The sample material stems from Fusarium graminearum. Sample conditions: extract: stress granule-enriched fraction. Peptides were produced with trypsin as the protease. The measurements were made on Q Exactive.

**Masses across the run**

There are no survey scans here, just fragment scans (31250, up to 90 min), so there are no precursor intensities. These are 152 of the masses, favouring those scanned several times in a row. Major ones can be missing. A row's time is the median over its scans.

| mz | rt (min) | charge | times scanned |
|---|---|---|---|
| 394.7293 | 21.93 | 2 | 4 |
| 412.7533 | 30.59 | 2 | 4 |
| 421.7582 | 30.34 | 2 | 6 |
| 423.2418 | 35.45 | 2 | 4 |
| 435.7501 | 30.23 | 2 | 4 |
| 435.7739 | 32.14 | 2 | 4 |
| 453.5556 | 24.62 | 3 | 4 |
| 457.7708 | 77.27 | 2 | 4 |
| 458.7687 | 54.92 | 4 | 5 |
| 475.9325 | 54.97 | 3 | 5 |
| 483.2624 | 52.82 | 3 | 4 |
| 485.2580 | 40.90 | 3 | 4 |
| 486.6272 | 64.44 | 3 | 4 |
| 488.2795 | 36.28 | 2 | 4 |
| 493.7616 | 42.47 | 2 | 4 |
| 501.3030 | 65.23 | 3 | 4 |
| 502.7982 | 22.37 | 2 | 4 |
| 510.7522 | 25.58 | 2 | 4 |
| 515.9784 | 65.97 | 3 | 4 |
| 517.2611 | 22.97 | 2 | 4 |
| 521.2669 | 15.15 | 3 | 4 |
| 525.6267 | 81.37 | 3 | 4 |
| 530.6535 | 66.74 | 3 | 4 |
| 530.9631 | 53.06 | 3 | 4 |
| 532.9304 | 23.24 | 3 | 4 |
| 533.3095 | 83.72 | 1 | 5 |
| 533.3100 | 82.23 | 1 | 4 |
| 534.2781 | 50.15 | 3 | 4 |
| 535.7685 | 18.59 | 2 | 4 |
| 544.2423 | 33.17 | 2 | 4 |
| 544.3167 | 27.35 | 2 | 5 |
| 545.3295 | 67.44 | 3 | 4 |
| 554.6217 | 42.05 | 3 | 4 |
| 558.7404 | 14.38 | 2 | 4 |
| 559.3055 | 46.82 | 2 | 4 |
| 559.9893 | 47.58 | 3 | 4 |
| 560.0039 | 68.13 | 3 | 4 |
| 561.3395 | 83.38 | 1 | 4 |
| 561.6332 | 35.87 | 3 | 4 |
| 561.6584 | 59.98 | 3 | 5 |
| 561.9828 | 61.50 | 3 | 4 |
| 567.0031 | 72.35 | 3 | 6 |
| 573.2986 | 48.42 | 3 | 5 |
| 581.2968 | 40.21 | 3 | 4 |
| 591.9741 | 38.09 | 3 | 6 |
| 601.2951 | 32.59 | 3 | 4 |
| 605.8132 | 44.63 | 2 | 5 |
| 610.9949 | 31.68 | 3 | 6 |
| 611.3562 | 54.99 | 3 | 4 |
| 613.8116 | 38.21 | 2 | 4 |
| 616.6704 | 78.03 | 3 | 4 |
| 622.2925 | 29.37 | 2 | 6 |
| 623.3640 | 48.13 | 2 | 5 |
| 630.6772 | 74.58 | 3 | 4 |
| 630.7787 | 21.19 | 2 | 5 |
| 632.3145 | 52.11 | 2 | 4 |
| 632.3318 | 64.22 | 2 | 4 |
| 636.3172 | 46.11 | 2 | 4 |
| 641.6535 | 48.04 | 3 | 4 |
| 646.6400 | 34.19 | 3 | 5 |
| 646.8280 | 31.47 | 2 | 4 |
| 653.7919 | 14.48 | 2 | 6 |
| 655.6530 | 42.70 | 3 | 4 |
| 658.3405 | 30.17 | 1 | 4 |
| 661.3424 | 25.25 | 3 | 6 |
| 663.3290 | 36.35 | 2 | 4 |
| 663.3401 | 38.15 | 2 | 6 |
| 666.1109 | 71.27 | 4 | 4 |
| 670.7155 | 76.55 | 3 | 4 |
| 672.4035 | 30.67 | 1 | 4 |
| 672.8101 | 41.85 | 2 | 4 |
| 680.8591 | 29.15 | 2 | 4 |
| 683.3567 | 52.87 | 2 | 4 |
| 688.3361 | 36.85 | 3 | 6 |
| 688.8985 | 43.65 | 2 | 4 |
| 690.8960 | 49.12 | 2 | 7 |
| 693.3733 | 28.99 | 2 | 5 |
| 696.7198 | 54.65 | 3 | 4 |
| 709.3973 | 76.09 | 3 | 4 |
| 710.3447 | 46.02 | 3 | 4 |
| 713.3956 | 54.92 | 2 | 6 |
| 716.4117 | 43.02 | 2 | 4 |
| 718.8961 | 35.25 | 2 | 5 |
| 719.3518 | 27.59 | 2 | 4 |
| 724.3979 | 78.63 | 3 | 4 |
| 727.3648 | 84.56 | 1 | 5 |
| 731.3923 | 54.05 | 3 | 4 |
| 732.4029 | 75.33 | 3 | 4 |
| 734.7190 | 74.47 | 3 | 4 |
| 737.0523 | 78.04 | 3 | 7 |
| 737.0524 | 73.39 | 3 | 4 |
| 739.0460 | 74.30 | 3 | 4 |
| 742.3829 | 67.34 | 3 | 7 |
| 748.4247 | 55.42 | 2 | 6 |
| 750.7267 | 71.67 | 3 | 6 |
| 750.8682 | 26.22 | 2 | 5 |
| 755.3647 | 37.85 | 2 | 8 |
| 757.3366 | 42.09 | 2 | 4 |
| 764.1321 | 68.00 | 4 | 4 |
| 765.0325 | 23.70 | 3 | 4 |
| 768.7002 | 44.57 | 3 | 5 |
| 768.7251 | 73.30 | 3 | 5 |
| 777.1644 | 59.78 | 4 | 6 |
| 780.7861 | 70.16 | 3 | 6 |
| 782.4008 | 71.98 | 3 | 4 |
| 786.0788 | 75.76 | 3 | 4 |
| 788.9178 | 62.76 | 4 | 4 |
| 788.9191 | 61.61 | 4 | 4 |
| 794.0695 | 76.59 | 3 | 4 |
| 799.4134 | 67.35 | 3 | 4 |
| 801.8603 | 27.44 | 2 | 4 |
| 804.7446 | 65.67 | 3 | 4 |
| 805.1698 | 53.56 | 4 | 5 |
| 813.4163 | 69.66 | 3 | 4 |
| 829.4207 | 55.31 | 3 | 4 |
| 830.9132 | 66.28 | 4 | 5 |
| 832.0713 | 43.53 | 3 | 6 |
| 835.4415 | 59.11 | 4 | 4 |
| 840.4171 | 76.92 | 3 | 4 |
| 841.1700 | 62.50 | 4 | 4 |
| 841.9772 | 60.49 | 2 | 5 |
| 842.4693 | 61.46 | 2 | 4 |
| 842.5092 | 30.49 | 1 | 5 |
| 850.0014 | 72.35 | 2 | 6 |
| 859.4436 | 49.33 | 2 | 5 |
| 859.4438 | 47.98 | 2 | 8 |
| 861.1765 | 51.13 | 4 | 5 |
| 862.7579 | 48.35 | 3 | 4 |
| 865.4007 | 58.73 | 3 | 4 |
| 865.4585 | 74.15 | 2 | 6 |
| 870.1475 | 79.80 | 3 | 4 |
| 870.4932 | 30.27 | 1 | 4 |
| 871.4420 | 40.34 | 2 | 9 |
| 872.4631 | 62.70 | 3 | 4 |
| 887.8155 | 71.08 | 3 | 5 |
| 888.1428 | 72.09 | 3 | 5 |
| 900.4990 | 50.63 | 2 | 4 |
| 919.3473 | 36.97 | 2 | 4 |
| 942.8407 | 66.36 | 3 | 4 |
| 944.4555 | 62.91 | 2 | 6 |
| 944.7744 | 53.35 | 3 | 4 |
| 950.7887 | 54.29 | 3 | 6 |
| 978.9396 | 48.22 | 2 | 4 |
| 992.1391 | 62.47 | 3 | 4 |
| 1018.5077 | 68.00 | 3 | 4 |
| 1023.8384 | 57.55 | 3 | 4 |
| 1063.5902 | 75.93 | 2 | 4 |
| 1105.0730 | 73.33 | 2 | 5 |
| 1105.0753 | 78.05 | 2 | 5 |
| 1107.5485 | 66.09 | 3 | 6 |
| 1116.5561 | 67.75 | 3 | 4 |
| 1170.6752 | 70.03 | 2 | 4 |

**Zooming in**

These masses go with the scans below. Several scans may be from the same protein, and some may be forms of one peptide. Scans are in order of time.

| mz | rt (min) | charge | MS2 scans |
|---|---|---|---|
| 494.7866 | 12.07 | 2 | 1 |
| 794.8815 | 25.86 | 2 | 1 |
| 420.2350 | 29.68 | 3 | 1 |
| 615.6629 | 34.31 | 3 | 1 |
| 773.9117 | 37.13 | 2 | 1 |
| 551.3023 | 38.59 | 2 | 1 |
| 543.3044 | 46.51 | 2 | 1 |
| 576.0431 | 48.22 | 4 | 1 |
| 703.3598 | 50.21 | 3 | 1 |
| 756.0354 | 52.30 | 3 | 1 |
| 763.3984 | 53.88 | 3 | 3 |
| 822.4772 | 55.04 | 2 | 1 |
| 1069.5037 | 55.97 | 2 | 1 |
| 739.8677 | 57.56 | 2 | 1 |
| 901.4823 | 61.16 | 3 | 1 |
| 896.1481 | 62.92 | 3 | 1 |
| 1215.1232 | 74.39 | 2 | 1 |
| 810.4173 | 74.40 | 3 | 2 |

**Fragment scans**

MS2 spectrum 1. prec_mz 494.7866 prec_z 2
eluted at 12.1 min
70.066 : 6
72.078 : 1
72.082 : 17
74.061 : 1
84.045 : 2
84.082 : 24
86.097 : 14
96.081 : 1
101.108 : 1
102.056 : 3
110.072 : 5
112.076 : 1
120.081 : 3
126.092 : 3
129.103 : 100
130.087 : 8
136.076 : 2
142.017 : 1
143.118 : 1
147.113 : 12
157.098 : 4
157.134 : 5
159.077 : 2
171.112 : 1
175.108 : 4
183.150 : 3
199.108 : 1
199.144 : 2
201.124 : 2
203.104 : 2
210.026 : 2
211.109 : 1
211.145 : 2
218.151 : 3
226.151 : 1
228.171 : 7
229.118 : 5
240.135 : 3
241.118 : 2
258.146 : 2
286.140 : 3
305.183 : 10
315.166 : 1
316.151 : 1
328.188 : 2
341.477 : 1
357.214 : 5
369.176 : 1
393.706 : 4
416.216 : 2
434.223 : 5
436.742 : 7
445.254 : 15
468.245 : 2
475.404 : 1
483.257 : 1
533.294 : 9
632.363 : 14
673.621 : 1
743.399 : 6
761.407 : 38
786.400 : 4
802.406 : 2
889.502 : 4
Fragment ions: y1 +K 147.113 | y2 +A 218.151 | y3 +S 305.183 | y4 +E 434.223 | y5 +V 533.294 | y6 +V 632.363 | y7 +E 761.407 | y8 +K 889.502 | y8(2+) 445.254 | b2 +VK 228.171 | b3 +E 357.214 | y1-18 129.103 | y1-17 130.087 | y2-17 201.124 | y4-18 416.216 | y5-18(2+) 258.146 | y7-18 743.399 | y8-17(2+) 436.742 | b2-17 211.145 | int. SA 159.077 | int. VV 199.144 | int. EV-18 211.109 | int. EV 229.118 | int. VES 316.151 | int. EVV 328.188 | imm(V) 72.082 | imm(E-18) 84.045 | imm(K-17) 84.082 | imm(K) 101.108 | imm(E) 102.056
Suggested sequence: VKEVVESAK
Estimated confidence: 0.99

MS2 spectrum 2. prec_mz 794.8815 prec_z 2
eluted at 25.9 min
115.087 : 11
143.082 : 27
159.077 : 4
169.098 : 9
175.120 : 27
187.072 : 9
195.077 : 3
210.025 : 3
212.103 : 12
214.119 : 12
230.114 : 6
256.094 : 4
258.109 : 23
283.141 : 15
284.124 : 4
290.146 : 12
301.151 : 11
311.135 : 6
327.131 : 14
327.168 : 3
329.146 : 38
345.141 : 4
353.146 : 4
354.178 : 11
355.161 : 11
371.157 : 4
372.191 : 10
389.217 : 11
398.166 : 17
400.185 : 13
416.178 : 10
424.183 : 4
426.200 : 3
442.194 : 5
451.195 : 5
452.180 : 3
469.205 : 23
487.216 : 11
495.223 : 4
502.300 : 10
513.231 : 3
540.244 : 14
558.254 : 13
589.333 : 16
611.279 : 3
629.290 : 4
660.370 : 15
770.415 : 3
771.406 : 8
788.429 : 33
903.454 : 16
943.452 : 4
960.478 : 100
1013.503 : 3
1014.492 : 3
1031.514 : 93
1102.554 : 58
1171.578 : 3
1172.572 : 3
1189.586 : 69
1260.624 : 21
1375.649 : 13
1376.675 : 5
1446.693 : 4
Fragment ions: y1 +R 175.120 | y2 +D 290.146 | y3 +V 389.217 | y4 +L 502.300 | y5 +S 589.333 | y6 +A 660.370 | y7 +Q 788.429 | y8 +D 903.454 | y9 +G 960.478 | y10 +A 1031.514 | y11 +A 1102.554 | y12 +S 1189.586 | y13 +A 1260.624 | y14 +D 1375.649 | y15 +A 1446.693 | b2 +AA 143.082 | b3 +A 214.119 | b4 +D 329.146 | b5 +A 400.185 | b6 +S 487.216 | b7 +A 558.254 | b8 +A 629.290 | y3-17 372.191 | y7-18 770.415 | y7-17 771.406 | y9-17 943.452 | y10-18 1013.503 | y10-17 1014.492 | y12-18 1171.578 | b4-18 311.135 | b6-18 469.205 | b7-18 540.244 | b8-18 611.279 | a2 115.087 | a4 301.151 | int. AS 159.077 | int. AD 187.072 | int. ASA-18 212.103 | int. ASA 230.114 | int. AAD 258.109 | int. ADAS 345.141 | y12-18 M+1 1172.572
Suggested sequence: AAADASAAGDQASLVDR
Estimated confidence: 0.99

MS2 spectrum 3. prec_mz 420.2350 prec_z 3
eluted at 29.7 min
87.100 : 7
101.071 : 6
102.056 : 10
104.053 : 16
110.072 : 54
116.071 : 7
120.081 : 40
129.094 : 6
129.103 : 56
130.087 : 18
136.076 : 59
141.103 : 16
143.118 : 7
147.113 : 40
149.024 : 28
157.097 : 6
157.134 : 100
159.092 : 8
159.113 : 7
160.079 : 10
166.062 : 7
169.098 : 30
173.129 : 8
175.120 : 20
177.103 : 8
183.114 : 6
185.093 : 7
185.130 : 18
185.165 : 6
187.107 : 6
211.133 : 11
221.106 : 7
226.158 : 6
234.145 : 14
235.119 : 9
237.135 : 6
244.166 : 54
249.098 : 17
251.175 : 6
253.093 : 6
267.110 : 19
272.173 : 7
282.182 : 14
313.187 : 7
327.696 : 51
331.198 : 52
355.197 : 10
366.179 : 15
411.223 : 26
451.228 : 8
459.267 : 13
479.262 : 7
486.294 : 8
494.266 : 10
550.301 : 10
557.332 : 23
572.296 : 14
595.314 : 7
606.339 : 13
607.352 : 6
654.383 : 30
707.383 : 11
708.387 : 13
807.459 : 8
Fragment ions: -
Suggested sequence: no confident match

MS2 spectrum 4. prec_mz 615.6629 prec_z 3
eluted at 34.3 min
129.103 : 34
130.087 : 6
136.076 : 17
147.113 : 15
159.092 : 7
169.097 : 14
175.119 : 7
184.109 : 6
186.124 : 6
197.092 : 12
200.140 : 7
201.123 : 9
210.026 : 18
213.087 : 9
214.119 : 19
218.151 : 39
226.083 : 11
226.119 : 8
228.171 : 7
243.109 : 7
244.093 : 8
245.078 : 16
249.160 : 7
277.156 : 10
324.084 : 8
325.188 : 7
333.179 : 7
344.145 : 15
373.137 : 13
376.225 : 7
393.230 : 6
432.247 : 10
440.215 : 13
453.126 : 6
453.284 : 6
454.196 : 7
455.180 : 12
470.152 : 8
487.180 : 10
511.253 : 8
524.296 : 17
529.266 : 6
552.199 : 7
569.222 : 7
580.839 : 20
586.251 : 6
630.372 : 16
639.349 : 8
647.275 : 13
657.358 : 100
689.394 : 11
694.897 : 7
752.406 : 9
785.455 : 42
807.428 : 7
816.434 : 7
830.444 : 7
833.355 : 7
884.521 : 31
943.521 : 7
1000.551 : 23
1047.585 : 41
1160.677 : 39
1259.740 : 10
Fragment ions: y1 +K 147.113 | y2 +A 218.151 | y3 +D 333.179 | y4 +V 432.247 | y6 +PQ 657.358 | y7 +K 785.455 | y7(2+) 393.230 | y8 +V 884.521 | y9 +Y 1047.585 | y9(2+) 524.296 | y10 +L 1160.677 | y10(2+) 580.839 | y11 +V 1259.740 | y11(2+) 630.372 | y12(2+) +E 694.897 | y13(2+) +D 752.406 | y14(2+) +Q 816.434 | b2 +VN 214.119 | b5 +QDE 586.251 | y1-18 129.103 | y1-17 130.087 | y2-18 200.140 | y2-17 201.123 | y6-18 639.349 | y14-18(2+) 807.428 | b2-17 197.092 | b5-17 569.222 | a2 186.124 | int. PQ 226.119 | int. VK 228.171 | int. NQ 243.109 | int. QD 244.093 | int. DE 245.078 | int. LY-28 249.160 | int. LY 277.156 | int. PQV 325.188 | int. DEV 344.145 | int. QDE 373.137 | int. VLY 376.225 | int. PQVD 440.215 | int. VKPQ 453.284 | int. NQDE 487.180 | int. PQVDA 511.253 | imm(Y) 136.076
Suggested sequence: VNQDEVLYVKPQVDAK
Estimated confidence: 0.99

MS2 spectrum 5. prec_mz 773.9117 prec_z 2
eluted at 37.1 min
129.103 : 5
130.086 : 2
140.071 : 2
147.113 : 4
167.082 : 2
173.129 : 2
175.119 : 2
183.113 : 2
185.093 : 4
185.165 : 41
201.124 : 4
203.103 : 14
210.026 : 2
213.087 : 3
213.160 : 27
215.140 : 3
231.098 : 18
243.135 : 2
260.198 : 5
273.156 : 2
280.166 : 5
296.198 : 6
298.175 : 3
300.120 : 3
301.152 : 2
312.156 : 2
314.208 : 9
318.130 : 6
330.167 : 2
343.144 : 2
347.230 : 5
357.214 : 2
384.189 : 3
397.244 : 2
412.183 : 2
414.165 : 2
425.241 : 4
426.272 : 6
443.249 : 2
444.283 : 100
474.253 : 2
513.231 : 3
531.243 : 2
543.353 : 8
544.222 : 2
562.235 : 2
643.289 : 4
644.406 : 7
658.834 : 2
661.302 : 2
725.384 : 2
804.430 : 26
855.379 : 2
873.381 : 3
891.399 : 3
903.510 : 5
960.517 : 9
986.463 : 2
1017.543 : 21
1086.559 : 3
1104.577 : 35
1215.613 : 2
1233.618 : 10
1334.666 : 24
Fragment ions: y1 +K 147.113 | y2 +L 260.198 | y3 +S 347.230 | y4 +P 444.283 | y5 +V 543.353 | y6 +T 644.406 | y7 +C[Carbamidomethyl] 804.430 | y9 +GV 960.517 | y10 +G 1017.543 | y11 +S 1104.577 | y12 +E 1233.618 | y13 +T 1334.666 | b2 +LV 213.160 | b3 +T 314.208 | b4 +E 443.249 | y1-18 129.103 | y1-17 130.086 | y4-18 426.272 | y11-18 1086.559 | y12-18 1215.613 | y13-18(2+) 658.834 | b3-18 296.198 | b4-18 425.241 | b8-18 725.384 | b10-18 986.463 | a2 185.165 | int. PS-18 167.082 | int. VT-28 173.129 | int. VT-18 183.113 | int. PS 185.093 | int. VT 201.124 | int. TE-28 203.103 | int. TE-18 213.087 | int. TE 231.098 | int. TVP-18 280.166 | int. TVP 298.175 | int. TES-18 300.120 | int. SGGV 301.152 | int. VTE-18 312.156 | int. TES 318.130 | int. VTE 330.167 | int. VPSL 397.244
Suggested sequence: LVTESGGVC[Carbamidomethyl]TVPSLK
Estimated confidence: 0.99

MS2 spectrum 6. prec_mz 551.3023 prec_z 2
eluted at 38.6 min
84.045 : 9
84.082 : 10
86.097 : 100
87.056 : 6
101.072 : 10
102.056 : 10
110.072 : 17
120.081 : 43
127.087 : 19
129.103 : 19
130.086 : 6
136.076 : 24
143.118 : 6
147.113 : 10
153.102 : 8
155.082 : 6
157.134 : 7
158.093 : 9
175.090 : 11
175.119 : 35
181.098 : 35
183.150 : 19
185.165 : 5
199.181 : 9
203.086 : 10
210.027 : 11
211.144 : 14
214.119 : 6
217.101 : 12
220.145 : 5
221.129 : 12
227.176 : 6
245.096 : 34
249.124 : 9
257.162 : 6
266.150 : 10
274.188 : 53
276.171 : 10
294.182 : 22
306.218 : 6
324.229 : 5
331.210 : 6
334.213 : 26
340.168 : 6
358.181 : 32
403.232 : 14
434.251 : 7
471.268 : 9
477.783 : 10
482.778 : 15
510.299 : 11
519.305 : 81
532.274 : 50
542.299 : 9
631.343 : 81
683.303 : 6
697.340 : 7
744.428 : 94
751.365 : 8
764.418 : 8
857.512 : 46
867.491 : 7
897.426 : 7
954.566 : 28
Fragment ions: y1 +R 175.119 | y2 +V 274.188 | y3 +E 403.232 | y4 +E 532.274 | y5 +V 631.343 | y6 +L 744.428 | y7 +L 857.512 | y8 +P 954.566 | y8(2+) 477.783 | b2 +M[Oxidation]P 245.096 | b3 +L 358.181 | b4 +L 471.268 | y1-17 158.093 | y2-17 257.162 | b2-64 181.098 | b3-64 294.182 | b3-18 340.168 | b7-64 764.418 | a2 217.101 | p-64(2+) 519.305 | p-18(2+) 542.299 | int. PL-28 183.150 | int. LL-28 199.181 | int. PL 211.144 | int. LL 227.176 | int. PLL 324.229 | imm(E-18) 84.045 | imm(L/I) 86.097 | imm(E) 102.056
Suggested sequence: M[Oxidation]PLLVEEVR
Estimated confidence: 0.99

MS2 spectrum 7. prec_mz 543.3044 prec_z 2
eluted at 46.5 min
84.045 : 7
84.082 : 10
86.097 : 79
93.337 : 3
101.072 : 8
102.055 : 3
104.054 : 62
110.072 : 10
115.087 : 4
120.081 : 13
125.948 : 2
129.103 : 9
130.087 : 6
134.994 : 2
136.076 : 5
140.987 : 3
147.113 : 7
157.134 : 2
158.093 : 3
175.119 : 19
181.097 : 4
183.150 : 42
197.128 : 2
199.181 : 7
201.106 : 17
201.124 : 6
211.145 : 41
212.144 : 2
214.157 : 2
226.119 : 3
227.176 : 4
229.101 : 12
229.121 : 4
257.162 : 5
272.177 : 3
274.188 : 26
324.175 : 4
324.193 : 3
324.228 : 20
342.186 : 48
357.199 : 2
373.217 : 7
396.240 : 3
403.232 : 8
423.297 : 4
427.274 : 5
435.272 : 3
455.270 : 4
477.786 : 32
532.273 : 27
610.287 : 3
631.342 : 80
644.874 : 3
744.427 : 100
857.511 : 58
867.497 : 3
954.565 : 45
Relative to scan 6, this peptide measures about 16.00 Da lighter. Recurring here: scan 6's y2, y3, y4, y5, y6, y7, y8 and y8(2+). Shifted by that mass: scan 6's b2 to 229.101, b3 to 342.186, b4 to 455.270.
Fragment ions: y1 +R 175.119 | y2 +V 274.188 | y3 +E 403.232 | y4 +E 532.273 | y5 +V 631.342 | y6 +L 744.427 | y7 +L 857.511 | y8 +P 954.565 | y8(2+) 477.786 | b2 +MP 229.101 | b3 +L 342.186 | b4 +L 455.270 | y1-17 158.093 | y2-17 257.162 | b3-18 324.175 | a2 201.106 | a4 427.274 | int. PL-28 183.150 | int. LL-28 199.181 | int. VE-28 201.124 | int. PL 211.145 | int. LL 227.176 | int. VE 229.121 | int. PLL 324.228 | int. PLLV 423.297 | imm(E-18) 84.045 | imm(L/I) 86.097 | imm(E) 102.055 | imm(M) 104.054
Suggested sequence: MPLLVEEVR
Estimated confidence: 0.99

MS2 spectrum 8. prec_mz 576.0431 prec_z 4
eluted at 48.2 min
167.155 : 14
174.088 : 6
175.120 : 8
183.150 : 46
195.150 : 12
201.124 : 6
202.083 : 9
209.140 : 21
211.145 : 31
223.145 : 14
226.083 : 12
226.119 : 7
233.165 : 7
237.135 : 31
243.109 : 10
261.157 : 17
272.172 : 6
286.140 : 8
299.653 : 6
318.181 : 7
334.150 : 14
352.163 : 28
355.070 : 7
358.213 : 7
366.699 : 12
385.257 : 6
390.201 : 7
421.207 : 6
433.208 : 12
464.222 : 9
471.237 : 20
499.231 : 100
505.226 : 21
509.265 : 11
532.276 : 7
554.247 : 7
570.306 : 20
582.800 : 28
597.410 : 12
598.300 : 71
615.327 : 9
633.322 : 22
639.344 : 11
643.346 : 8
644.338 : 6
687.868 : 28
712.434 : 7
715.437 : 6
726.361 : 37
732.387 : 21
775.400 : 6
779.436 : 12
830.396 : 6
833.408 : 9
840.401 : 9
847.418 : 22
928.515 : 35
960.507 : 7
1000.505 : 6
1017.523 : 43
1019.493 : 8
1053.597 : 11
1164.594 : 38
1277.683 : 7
Fragment ions: y2 +NK 261.157 | y3 +E 390.201 | y4 +D 505.226 | y5 +K 633.322 | y6 +V 732.387 | y6(2+) 366.699 | y7 +D 847.418 | y8 +L 960.507 | y9 +G 1017.523 | y9(2+) 509.265 | y10 +F 1164.594 | y10(2+) 582.800 | y11 +L 1277.683 | y11(2+) 639.344 | y12(2+) +P 687.868 | b2 +HV 237.135 | b3 +D 352.163 | b4 +F 499.231 | b5 +V 598.300 | b5(2+) 299.653 | b6 +Q 726.361 | b7 +N 840.401 | b8(2+) +S 464.222 | y7-17 830.396 | y9-17 1000.505 | b3-18 334.150 | a2 209.140 | a4 471.237 | a5 570.306 | int. NS-28 174.088 | int. PL-28 183.150 | int. NS 202.083 | int. PL 211.145 | int. QN 243.109 | int. GLD 286.140 | int. LFG 318.181 | int. PLF 358.213 | int. FGLD 433.208 | int. PLFGLD 643.346
Suggested sequence: HVDFVQNSPLFGLDVKDENK
Estimated confidence: 0.99

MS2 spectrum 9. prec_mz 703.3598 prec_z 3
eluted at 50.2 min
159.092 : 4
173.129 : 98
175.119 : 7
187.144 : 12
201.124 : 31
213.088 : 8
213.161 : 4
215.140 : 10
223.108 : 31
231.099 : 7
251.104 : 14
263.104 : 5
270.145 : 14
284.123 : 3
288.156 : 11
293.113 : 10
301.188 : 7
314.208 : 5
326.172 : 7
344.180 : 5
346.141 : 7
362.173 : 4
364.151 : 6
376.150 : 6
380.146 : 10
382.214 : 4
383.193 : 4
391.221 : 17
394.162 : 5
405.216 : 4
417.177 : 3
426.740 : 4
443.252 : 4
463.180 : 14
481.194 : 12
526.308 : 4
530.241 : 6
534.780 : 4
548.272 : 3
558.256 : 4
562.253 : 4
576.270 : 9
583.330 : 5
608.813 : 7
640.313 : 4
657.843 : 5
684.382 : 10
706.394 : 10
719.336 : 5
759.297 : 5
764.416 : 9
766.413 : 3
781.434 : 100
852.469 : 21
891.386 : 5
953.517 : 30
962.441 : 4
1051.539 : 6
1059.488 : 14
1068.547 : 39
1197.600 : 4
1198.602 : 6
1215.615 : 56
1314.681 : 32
Fragment ions: y1 +R 175.119 | y4 +HTL 526.308 | y5 +G 583.330 | y6 +T 684.382 | y7 +P 781.434 | y7(2+) 391.221 | y8 +A 852.469 | y8(2+) 426.740 | y9 +T 953.517 | y10 +D 1068.547 | y10(2+) 534.780 | y11 +F 1215.615 | y12 +V 1314.681 | y12(2+) 657.843 | b2 +SL 201.124 | b3 +S 288.156 | y7-17 764.416 | y7-18(2+) 382.214 | y11-18 1197.600 | y11-17 1198.602 | b3-18 270.145 | b5-18 562.253 | a2 173.129 | int. TI-28 187.144 | int. ET-18 213.088 | int. IV 213.161 | int. TI 215.140 | int. SY-28 223.108 | int. ET 231.099 | int. SY 251.104 | int. FD 263.104 | int. YE 293.113 | int. TIV 314.208 | int. ETI-18 326.172 | int. ETI 344.180 | int. FDT-18 346.141 | int. VFD 362.173 | int. FDT 364.151 | int. YET-18 376.150 | int. SYE 380.146 | int. YET 394.162 | int. ETIV 443.252 | int. SYET 481.194
Suggested sequence: SLSYETIVFDTAPTGHTLR
Estimated confidence: 0.99

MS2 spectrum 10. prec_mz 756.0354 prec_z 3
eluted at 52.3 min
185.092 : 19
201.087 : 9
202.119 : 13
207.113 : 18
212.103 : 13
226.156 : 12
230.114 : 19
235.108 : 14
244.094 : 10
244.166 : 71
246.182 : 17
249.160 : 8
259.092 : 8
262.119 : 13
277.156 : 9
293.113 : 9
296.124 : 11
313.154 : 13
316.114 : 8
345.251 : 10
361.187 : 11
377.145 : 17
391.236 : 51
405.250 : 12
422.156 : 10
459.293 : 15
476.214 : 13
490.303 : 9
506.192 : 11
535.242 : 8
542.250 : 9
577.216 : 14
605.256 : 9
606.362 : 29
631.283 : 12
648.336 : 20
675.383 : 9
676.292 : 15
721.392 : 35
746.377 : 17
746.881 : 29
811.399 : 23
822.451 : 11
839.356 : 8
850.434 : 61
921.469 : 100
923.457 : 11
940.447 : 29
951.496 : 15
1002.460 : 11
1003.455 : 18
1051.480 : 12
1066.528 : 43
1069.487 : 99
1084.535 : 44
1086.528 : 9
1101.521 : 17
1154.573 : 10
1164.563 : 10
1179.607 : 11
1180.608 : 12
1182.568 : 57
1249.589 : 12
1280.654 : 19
Fragment ions: y2 +VK 246.182 | y3 +V 345.251 | y4 +N 459.293 | y5 +F 606.362 | y6 +D 721.392 | y7 +E 850.434 | y8 +A 921.469 | y9 +Y 1084.535 | b3 +KYL 405.250 | b5 +DQ 648.336 | b6 +Y 811.399 | b7 +E 940.447 | b8 +E 1069.487 | b8(2+) 535.242 | b9 +L 1182.568 | y9-18 1066.528 | y10-18 1179.607 | b8-18 1051.480 | b9-18 1164.563 | b16-17(2+) 1002.460 | a9 1154.573 | int. AE 201.087 | int. YA-28 207.113 | int. YA 235.108 | int. DQ 244.094 | int. YL-28 249.160 | int. EE 259.092 | int. FN 262.119 | int. YL 277.156 | int. YE 293.113 | int. AED 316.114 | int. FNV 361.187 | int. DFN 377.145 | int. YEE 422.156 | int. DFNV 476.214 | int. EDFN 506.192 | y10-18 M+1 1180.608
Suggested sequence: KYLDQYEELYAEDFNVVK
Estimated confidence: 0.99
Likely interfering peptide: QTTLDEFNAVFPK (2+, m/z 755.38): b2 230.114 | y2 244.166 | y3 391.236 | y4 490.303 | y6 675.383 | y7 822.451 | y8 951.496 | y11 1280.654

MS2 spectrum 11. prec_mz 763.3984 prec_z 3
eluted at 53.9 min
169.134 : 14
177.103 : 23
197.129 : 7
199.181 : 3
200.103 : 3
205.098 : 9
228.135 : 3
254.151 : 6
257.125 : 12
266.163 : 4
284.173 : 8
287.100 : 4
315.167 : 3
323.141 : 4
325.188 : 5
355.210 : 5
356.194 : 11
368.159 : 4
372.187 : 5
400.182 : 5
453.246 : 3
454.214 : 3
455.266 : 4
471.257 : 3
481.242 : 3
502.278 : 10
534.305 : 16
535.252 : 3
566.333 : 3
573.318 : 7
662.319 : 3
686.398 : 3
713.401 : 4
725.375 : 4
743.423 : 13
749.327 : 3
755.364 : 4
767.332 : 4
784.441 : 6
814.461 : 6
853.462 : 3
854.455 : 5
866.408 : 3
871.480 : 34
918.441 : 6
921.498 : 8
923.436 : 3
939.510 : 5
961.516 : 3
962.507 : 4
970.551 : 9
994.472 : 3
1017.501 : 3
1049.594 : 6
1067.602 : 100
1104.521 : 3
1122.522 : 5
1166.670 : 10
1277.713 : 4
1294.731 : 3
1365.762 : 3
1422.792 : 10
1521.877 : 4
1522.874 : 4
Fragment ions: -
Suggested sequence: unknown

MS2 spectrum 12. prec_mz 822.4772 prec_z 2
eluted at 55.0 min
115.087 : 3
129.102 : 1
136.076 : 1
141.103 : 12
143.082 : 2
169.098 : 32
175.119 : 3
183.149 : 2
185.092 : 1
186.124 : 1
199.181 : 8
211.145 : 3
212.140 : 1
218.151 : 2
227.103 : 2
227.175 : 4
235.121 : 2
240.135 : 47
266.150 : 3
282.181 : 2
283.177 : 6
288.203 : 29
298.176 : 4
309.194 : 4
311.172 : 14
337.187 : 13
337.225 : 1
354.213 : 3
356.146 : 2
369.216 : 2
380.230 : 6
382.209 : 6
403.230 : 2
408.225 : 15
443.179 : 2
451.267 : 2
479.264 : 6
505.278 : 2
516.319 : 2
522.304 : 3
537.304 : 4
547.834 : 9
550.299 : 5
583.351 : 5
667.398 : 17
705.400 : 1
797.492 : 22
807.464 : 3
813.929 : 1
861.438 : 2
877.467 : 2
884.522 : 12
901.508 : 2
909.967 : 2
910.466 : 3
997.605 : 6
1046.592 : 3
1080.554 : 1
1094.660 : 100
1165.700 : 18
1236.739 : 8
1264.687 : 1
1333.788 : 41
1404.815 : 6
Fragment ions: y1 +R 175.119 | y2 +L 288.203 | y3 +D 403.230 | y4 +I 516.319 | y7 +PAL 797.492 | y8 +S 884.522 | y9 +L 997.605 | y10 +P 1094.660 | y10(2+) 547.834 | y11 +A 1165.700 | y11(2+) 583.351 | y12 +A 1236.739 | y13 +P 1333.788 | y13(2+) 667.398 | y14 +A 1404.815 | b2 +AA 143.082 | b3 +P 240.135 | b4 +A 311.172 | b5 +P 408.225 | b6 +A 479.264 | b7 +A 550.299 | a2 115.087 | a3 212.140 | a4 283.177 | a5 380.230 | a6 451.267 | a7 522.304 | int. AP-28 141.103 | int. AP 169.098 | int. PL-28 183.149 | int. SP 185.092 | int. LI-28 199.181 | int. PL 211.145 | int. LI 227.175 | int. PAP 266.150 | int. APL 282.181 | int. PLS 298.176 | int. APAP 337.187 | int. APLS 369.216 | int. PAPAAP 505.278 | int. PAAPLS 537.304
Suggested sequence: AAPAPAAPLSPALIDLR
Estimated confidence: 0.99

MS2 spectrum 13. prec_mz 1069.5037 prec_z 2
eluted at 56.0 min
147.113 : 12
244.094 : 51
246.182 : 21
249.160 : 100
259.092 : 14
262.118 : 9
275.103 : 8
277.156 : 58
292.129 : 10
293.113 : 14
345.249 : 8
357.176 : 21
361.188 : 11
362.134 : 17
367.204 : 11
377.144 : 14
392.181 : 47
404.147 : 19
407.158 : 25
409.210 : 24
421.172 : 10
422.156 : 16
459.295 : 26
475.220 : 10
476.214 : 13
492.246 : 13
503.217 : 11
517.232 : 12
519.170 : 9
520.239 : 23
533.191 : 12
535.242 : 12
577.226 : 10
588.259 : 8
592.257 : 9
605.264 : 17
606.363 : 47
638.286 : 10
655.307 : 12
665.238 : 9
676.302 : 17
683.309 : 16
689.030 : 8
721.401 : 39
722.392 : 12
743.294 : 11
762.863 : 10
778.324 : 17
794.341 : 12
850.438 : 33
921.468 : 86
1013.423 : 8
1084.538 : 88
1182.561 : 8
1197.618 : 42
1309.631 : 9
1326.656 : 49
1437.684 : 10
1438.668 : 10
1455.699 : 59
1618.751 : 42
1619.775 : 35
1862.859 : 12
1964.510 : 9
Against scan 10, the neutral mass is about 128.09 Da lighter. Shared peaks include that scan's y2, y3, y4, y5, y6, y7, y8 and y9. Shifted by that mass: scan 10's b3 to 277.156 (b2 here), b5 to 520.239 (b4 here), b6 to 683.309 (b5 here).
Fragment ions: y1 +K 147.113 | y2 +V 246.182 | y3 +V 345.249 | y4 +N 459.295 | y5 +F 606.363 | y6 +D 721.401 | y7 +E 850.438 | y8 +A 921.468 | y9 +Y 1084.538 | y10 +L 1197.618 | y11 +E 1326.656 | y12 +E 1455.699 | y13 +Y 1618.751 | b2 +YL 277.156 | b3 +D 392.181 | b4 +Q 520.239 | b5 +Y 683.309 | y11-17 1309.631 | y12-18 1437.684 | y12-17 1438.668 | b4-17 503.217 | b6-18 794.341 | a2 249.160 | a4 492.246 | a5 655.307 | int. DQ 244.094 | int. EE 259.092 | int. FN 262.118 | int. YE-18 275.103 | int. QY 292.129 | int. YE 293.113 | int. LDQ 357.176 | int. FNV 361.188 | int. DFN 377.144 | int. YEE-18 404.147 | int. DQY 407.158 | int. QYE 421.172 | int. YEE 422.156 | int. DFNV 476.214 | int. YEEL 535.242
Suggested sequence: YLDQYEELYAEDFNVVK
Estimated confidence: 0.99

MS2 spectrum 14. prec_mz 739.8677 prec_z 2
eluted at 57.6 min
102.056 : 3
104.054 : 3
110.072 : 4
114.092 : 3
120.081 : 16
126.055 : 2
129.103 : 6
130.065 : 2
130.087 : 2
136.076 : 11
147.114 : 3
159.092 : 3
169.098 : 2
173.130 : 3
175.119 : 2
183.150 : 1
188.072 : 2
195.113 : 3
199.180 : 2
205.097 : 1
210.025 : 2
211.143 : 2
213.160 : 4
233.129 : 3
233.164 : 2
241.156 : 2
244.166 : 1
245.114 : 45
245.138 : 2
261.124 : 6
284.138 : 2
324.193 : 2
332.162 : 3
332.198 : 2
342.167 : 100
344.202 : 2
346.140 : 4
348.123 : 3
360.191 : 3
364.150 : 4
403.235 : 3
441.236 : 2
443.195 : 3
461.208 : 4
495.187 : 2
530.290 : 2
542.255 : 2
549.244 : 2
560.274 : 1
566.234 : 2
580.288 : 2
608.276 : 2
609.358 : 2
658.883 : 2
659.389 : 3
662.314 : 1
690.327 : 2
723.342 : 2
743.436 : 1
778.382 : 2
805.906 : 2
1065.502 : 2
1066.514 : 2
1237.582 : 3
Fragment ions: y2 +PE 245.114 | y3 +P 342.167 | y4 +V 441.236 | b3 +FSE 364.150 | b4 +M 495.187 | b5 +L 608.276 | b7 +VA 778.382 | b3-18 346.140 | int. AP 169.098 | int. PP 195.113 | int. LV 213.160 | int. PY-28 233.129 | int. PY 261.124 | int. APY 332.162 | int. MLV 344.202 | int. SEM 348.123 | int. PYV 360.191 | int. SEML 461.208 | imm(E) 102.056 | imm(M) 104.054 | imm(F) 120.081 | imm(Y) 136.076
Suggested sequence: FSEMLVAPYVPPE
Estimated confidence: 0.99

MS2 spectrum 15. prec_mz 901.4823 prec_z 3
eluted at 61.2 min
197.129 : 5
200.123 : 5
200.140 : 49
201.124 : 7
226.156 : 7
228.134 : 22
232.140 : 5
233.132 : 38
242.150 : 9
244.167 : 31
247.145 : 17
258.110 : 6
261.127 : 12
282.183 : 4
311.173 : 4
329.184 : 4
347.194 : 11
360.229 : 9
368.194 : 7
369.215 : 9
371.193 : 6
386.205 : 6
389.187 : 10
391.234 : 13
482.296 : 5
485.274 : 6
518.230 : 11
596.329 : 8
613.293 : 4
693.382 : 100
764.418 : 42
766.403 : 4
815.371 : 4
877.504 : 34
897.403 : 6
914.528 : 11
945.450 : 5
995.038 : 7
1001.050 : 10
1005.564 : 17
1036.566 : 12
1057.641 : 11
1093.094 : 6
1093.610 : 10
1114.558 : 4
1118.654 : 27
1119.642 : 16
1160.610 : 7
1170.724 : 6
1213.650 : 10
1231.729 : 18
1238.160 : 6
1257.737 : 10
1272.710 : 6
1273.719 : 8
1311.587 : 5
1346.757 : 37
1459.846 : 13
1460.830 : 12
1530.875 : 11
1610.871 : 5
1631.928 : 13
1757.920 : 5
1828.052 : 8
Fragment ions: y2 +PK 244.167 | y3 +F 391.234 | y9 1057.641 | y10 +I 1170.724 | y14 1610.871 | y18(2+) 1001.050 | y19(2+) +A 1036.566 | y20(2+) +L 1093.094 | b2 +M[Oxidation]I 261.127 | b3 +Q 389.187 | b4 +E 518.230 | y2-18 226.156 | b2-64 197.129 | b5-18 613.293 | a2 233.132 | int. LAG 242.150 | int. IQE 371.193
Suggested sequence: M[Oxidation]IQELAGYGIDTHSIVVNQLLFPK
Estimated confidence: 0.90
Likely interfering peptide: NITGVETC[Carbamidomethyl]PVTALNLLQLAPGGHLGR (3+, m/z 901.15): b2 228.134 | y2 232.140 | b3 329.184 | b4 386.205 | b5 485.274 | y6 596.329 | y7 693.382 | y8 764.418 | y9 877.504 | y10 1005.564 | y12 1231.729

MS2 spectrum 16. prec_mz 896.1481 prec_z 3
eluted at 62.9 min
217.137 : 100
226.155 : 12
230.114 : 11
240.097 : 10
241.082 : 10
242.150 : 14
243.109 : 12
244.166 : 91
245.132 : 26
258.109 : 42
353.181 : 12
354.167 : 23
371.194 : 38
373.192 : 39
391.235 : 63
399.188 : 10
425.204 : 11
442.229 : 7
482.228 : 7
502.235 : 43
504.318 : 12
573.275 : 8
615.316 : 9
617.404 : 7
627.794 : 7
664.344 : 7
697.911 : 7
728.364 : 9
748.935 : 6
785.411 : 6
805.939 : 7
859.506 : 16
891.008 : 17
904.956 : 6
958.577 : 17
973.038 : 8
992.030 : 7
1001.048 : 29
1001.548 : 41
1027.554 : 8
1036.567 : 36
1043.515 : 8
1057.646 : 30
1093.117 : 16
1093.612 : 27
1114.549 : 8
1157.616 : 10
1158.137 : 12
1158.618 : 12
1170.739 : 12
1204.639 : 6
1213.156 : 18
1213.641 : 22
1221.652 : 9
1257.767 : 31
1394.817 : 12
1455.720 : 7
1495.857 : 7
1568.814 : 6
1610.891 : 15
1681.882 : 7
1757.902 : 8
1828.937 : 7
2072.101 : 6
Against scan 15, this peptide measures about 16.00 Da lighter. Shared peaks include scan 15's y2, y3, y9, y10, y14, y18(2+), y19(2+) and y20(2+). Shifted by that mass: scan 15's b2 to 245.132, b3 to 373.192, b4 to 502.235.
Fragment ions: y2 +PK 244.166 | y3 +F 391.235 | y4 +L 504.318 | y5 +L 617.404 | y7 +NQ 859.506 | y8 +V 958.577 | y9 +V 1057.646 | y10 +I 1170.739 | y11 +S 1257.767 | y12 +H 1394.817 | y12(2+) 697.911 | y13 +T 1495.857 | y14 +D 1610.891 | y14(2+) 805.939 | y16(2+) +GI 891.008 | y18(2+) +GY 1001.048 | y19 +A 2072.101 | y19(2+) 1036.567 | y20(2+) +L 1093.117 | y21(2+) +E 1157.616 | y22(2+) +Q 1221.652 | b2 +MI 245.132 | b3 +Q 373.192 | b4 +E 502.235 | b5 +L 615.316 | y2-18 226.155 | y18-18(2+) 992.030 | y19-18(2+) 1027.554 | b22-18(2+) 1213.156 | b22-17(2+) 1213.641 | a2 217.137 | int. QE-28 230.114 | int. QE-18 240.097 | int. IQ 242.150 | int. NQ 243.109 | int. QE 258.109 | int. IQE-18 353.181 | int. IQE 371.194 | int. QELA 442.229 | y18(2+) M+1 1001.548 | y20(2+) M+1 1093.612
Suggested sequence: MIQELAGYGIDTHSIVVNQLLFPK
Estimated confidence: 0.99

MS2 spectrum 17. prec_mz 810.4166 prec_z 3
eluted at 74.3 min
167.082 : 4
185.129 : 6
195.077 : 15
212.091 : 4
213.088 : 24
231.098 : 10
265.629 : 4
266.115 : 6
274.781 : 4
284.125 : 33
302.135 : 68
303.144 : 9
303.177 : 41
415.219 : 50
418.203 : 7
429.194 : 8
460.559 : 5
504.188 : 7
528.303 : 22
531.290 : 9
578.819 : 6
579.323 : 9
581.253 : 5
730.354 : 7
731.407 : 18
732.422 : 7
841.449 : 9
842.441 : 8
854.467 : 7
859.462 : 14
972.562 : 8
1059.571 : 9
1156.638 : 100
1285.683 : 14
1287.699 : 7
Fragment ions: y2 +QR 303.177 | y3 +D 418.203 | y4 +L 531.290 | y6 +SL 731.407 | y7 +Q 859.462 | y8 +L 972.562 | y9 +S 1059.571 | y10 +P 1156.638 | y10(2+) 578.819 | y11 +E 1285.683 | b2 +[Acetyl]-ST 231.098 | b3 +A 302.135 | b4 +L 415.219 | b5 +I 528.303 | y7-18 841.449 | y7-17 842.441 | b2-18 213.088 | b3-18 284.125 | int. AL 185.129 | y10(2+) M+1 579.323
Suggested sequence: [Acetyl]-STALISTEDALEPSLQSLLDQR
Estimated confidence: 0.99

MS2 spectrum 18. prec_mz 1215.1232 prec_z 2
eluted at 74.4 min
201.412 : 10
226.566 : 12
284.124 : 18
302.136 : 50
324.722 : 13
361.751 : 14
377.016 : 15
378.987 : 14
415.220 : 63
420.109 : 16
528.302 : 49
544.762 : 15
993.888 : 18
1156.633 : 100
Same neutral mass as scan 17, in a different charge state and at about the same time. Recurring here: that scan's b3, b4, b5 and y10.
Fragment ions: y10 1156.633 | b3 +[Acetyl]-STA 302.136 | b4 +L 415.220 | b5 +I 528.302 | b3-18 284.124
Suggested sequence: [Acetyl]-STALISTEDALEPSLQSLLDQR
Estimated confidence: 0.60
Lower-ranked matches: something else (0.40)

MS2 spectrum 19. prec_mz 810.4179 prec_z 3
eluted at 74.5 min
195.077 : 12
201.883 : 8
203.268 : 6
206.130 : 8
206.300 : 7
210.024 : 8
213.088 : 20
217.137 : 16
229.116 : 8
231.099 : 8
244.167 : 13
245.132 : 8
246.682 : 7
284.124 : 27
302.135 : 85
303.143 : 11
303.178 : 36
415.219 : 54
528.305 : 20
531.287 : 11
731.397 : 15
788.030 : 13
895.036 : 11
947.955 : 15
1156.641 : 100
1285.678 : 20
The same precursor as scan 17 and at about the same time. The peaks in common include scan 17's b3, b4, b5, y2, y4, y6, y10 and y11.
Fragment ions: y2 +QR 303.178 | y4 +LD 531.287 | y6 +SL 731.397 | y10 1156.641 | y11 +E 1285.678 | b2 +[Acetyl]-ST 231.099 | b3 +A 302.135 | b4 +L 415.219 | b5 +I 528.305 | b2-18 213.088 | b3-18 284.124 | int. LD 229.116
Suggested sequence: [Acetyl]-STALISTEDALEPSLQSLLDQR
Estimated confidence: 0.90

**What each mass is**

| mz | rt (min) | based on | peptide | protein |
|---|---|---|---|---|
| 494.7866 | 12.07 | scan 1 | VKEVVESAK | tRNA-binding domain-containing protein (A0A2H3HA02) |
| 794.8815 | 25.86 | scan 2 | AAADASAAGDQASLVDR | tRNA-binding domain-containing protein (A0A2H3HA02) |
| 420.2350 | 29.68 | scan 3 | unknown | - |
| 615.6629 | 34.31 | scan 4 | VNQDEVLYVKPQVDAK | tRNA-binding domain-containing protein (A0A2H3HA02) |
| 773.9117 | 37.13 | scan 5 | LVTESGGVC[Carbamidomethyl]TVPSLK | tRNA-binding domain-containing protein (A0A2H3HA02) |
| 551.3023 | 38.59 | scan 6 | M[Oxidation]PLLVEEVR | ArsA/GET3 Anion-transporting ATPase-like domain-containing protein (A0A2H3H172) |
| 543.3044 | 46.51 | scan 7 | MPLLVEEVR | ArsA/GET3 Anion-transporting ATPase-like domain-containing protein (A0A2H3H172) |
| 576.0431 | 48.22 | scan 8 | HVDFVQNSPLFGLDVKDENK | tRNA-binding domain-containing protein (A0A2H3HA02) |
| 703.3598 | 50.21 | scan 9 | SLSYETIVFDTAPTGHTLR | ArsA/GET3 Anion-transporting ATPase-like domain-containing protein (A0A2H3H172) |
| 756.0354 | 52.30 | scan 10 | KYLDQYEELYAEDFNVVK | ArsA/GET3 Anion-transporting ATPase-like domain-containing protein (A0A2H3H172) |
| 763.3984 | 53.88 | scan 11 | unknown | - |
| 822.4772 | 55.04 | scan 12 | AAPAPAAPLSPALIDLR | tRNA-binding domain-containing protein (A0A2H3HA02) |
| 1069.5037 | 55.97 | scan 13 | YLDQYEELYAEDFNVVK | ArsA/GET3 Anion-transporting ATPase-like domain-containing protein (A0A2H3H172) |
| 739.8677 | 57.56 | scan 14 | FSEMLVAPYVPPE | ArsA/GET3 Anion-transporting ATPase-like domain-containing protein (A0A2H3H172) |
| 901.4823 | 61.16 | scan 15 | M[Oxidation]IQELAGYGIDTHSIVVNQLLFPK | ArsA/GET3 Anion-transporting ATPase-like domain-containing protein (A0A2H3H172) |
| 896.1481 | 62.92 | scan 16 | MIQELAGYGIDTHSIVVNQLLFPK | ArsA/GET3 Anion-transporting ATPase-like domain-containing protein (A0A2H3H172) |
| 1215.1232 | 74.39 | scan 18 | [Acetyl]-STALISTEDALEPSLQSLLDQR (uncertain) | ArsA/GET3 Anion-transporting ATPase-like domain-containing protein (A0A2H3H172), if the peptide is right |
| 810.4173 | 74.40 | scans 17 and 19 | [Acetyl]-STALISTEDALEPSLQSLLDQR | ArsA/GET3 Anion-transporting ATPase-like domain-containing protein (A0A2H3H172) |

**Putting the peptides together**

- Scans 1, 2, 4, 5, 8 and 12: 6 peptides of tRNA-binding domain-containing protein (FUG_LOCUS89269, A0A2H3HA02, Gibberella zeae). These scans cover residues 90-109, 112-127, 136-152, 157-165, 187-203 and 371-385 of its 390 residues.
- Scans 6, 7, 9, 10, 13, 14, 15, 16, 17 and 19: 7 peptides of ArsA/GET3 Anion-transporting ATPase-like domain-containing protein (FUG_LOCUS179131, A0A2H3H172, Gibberella zeae). These scans cover residues 2-23, 149-167, 255-278, 295-321 and 329-341 of its 341 residues. Scan 18 may belong here too.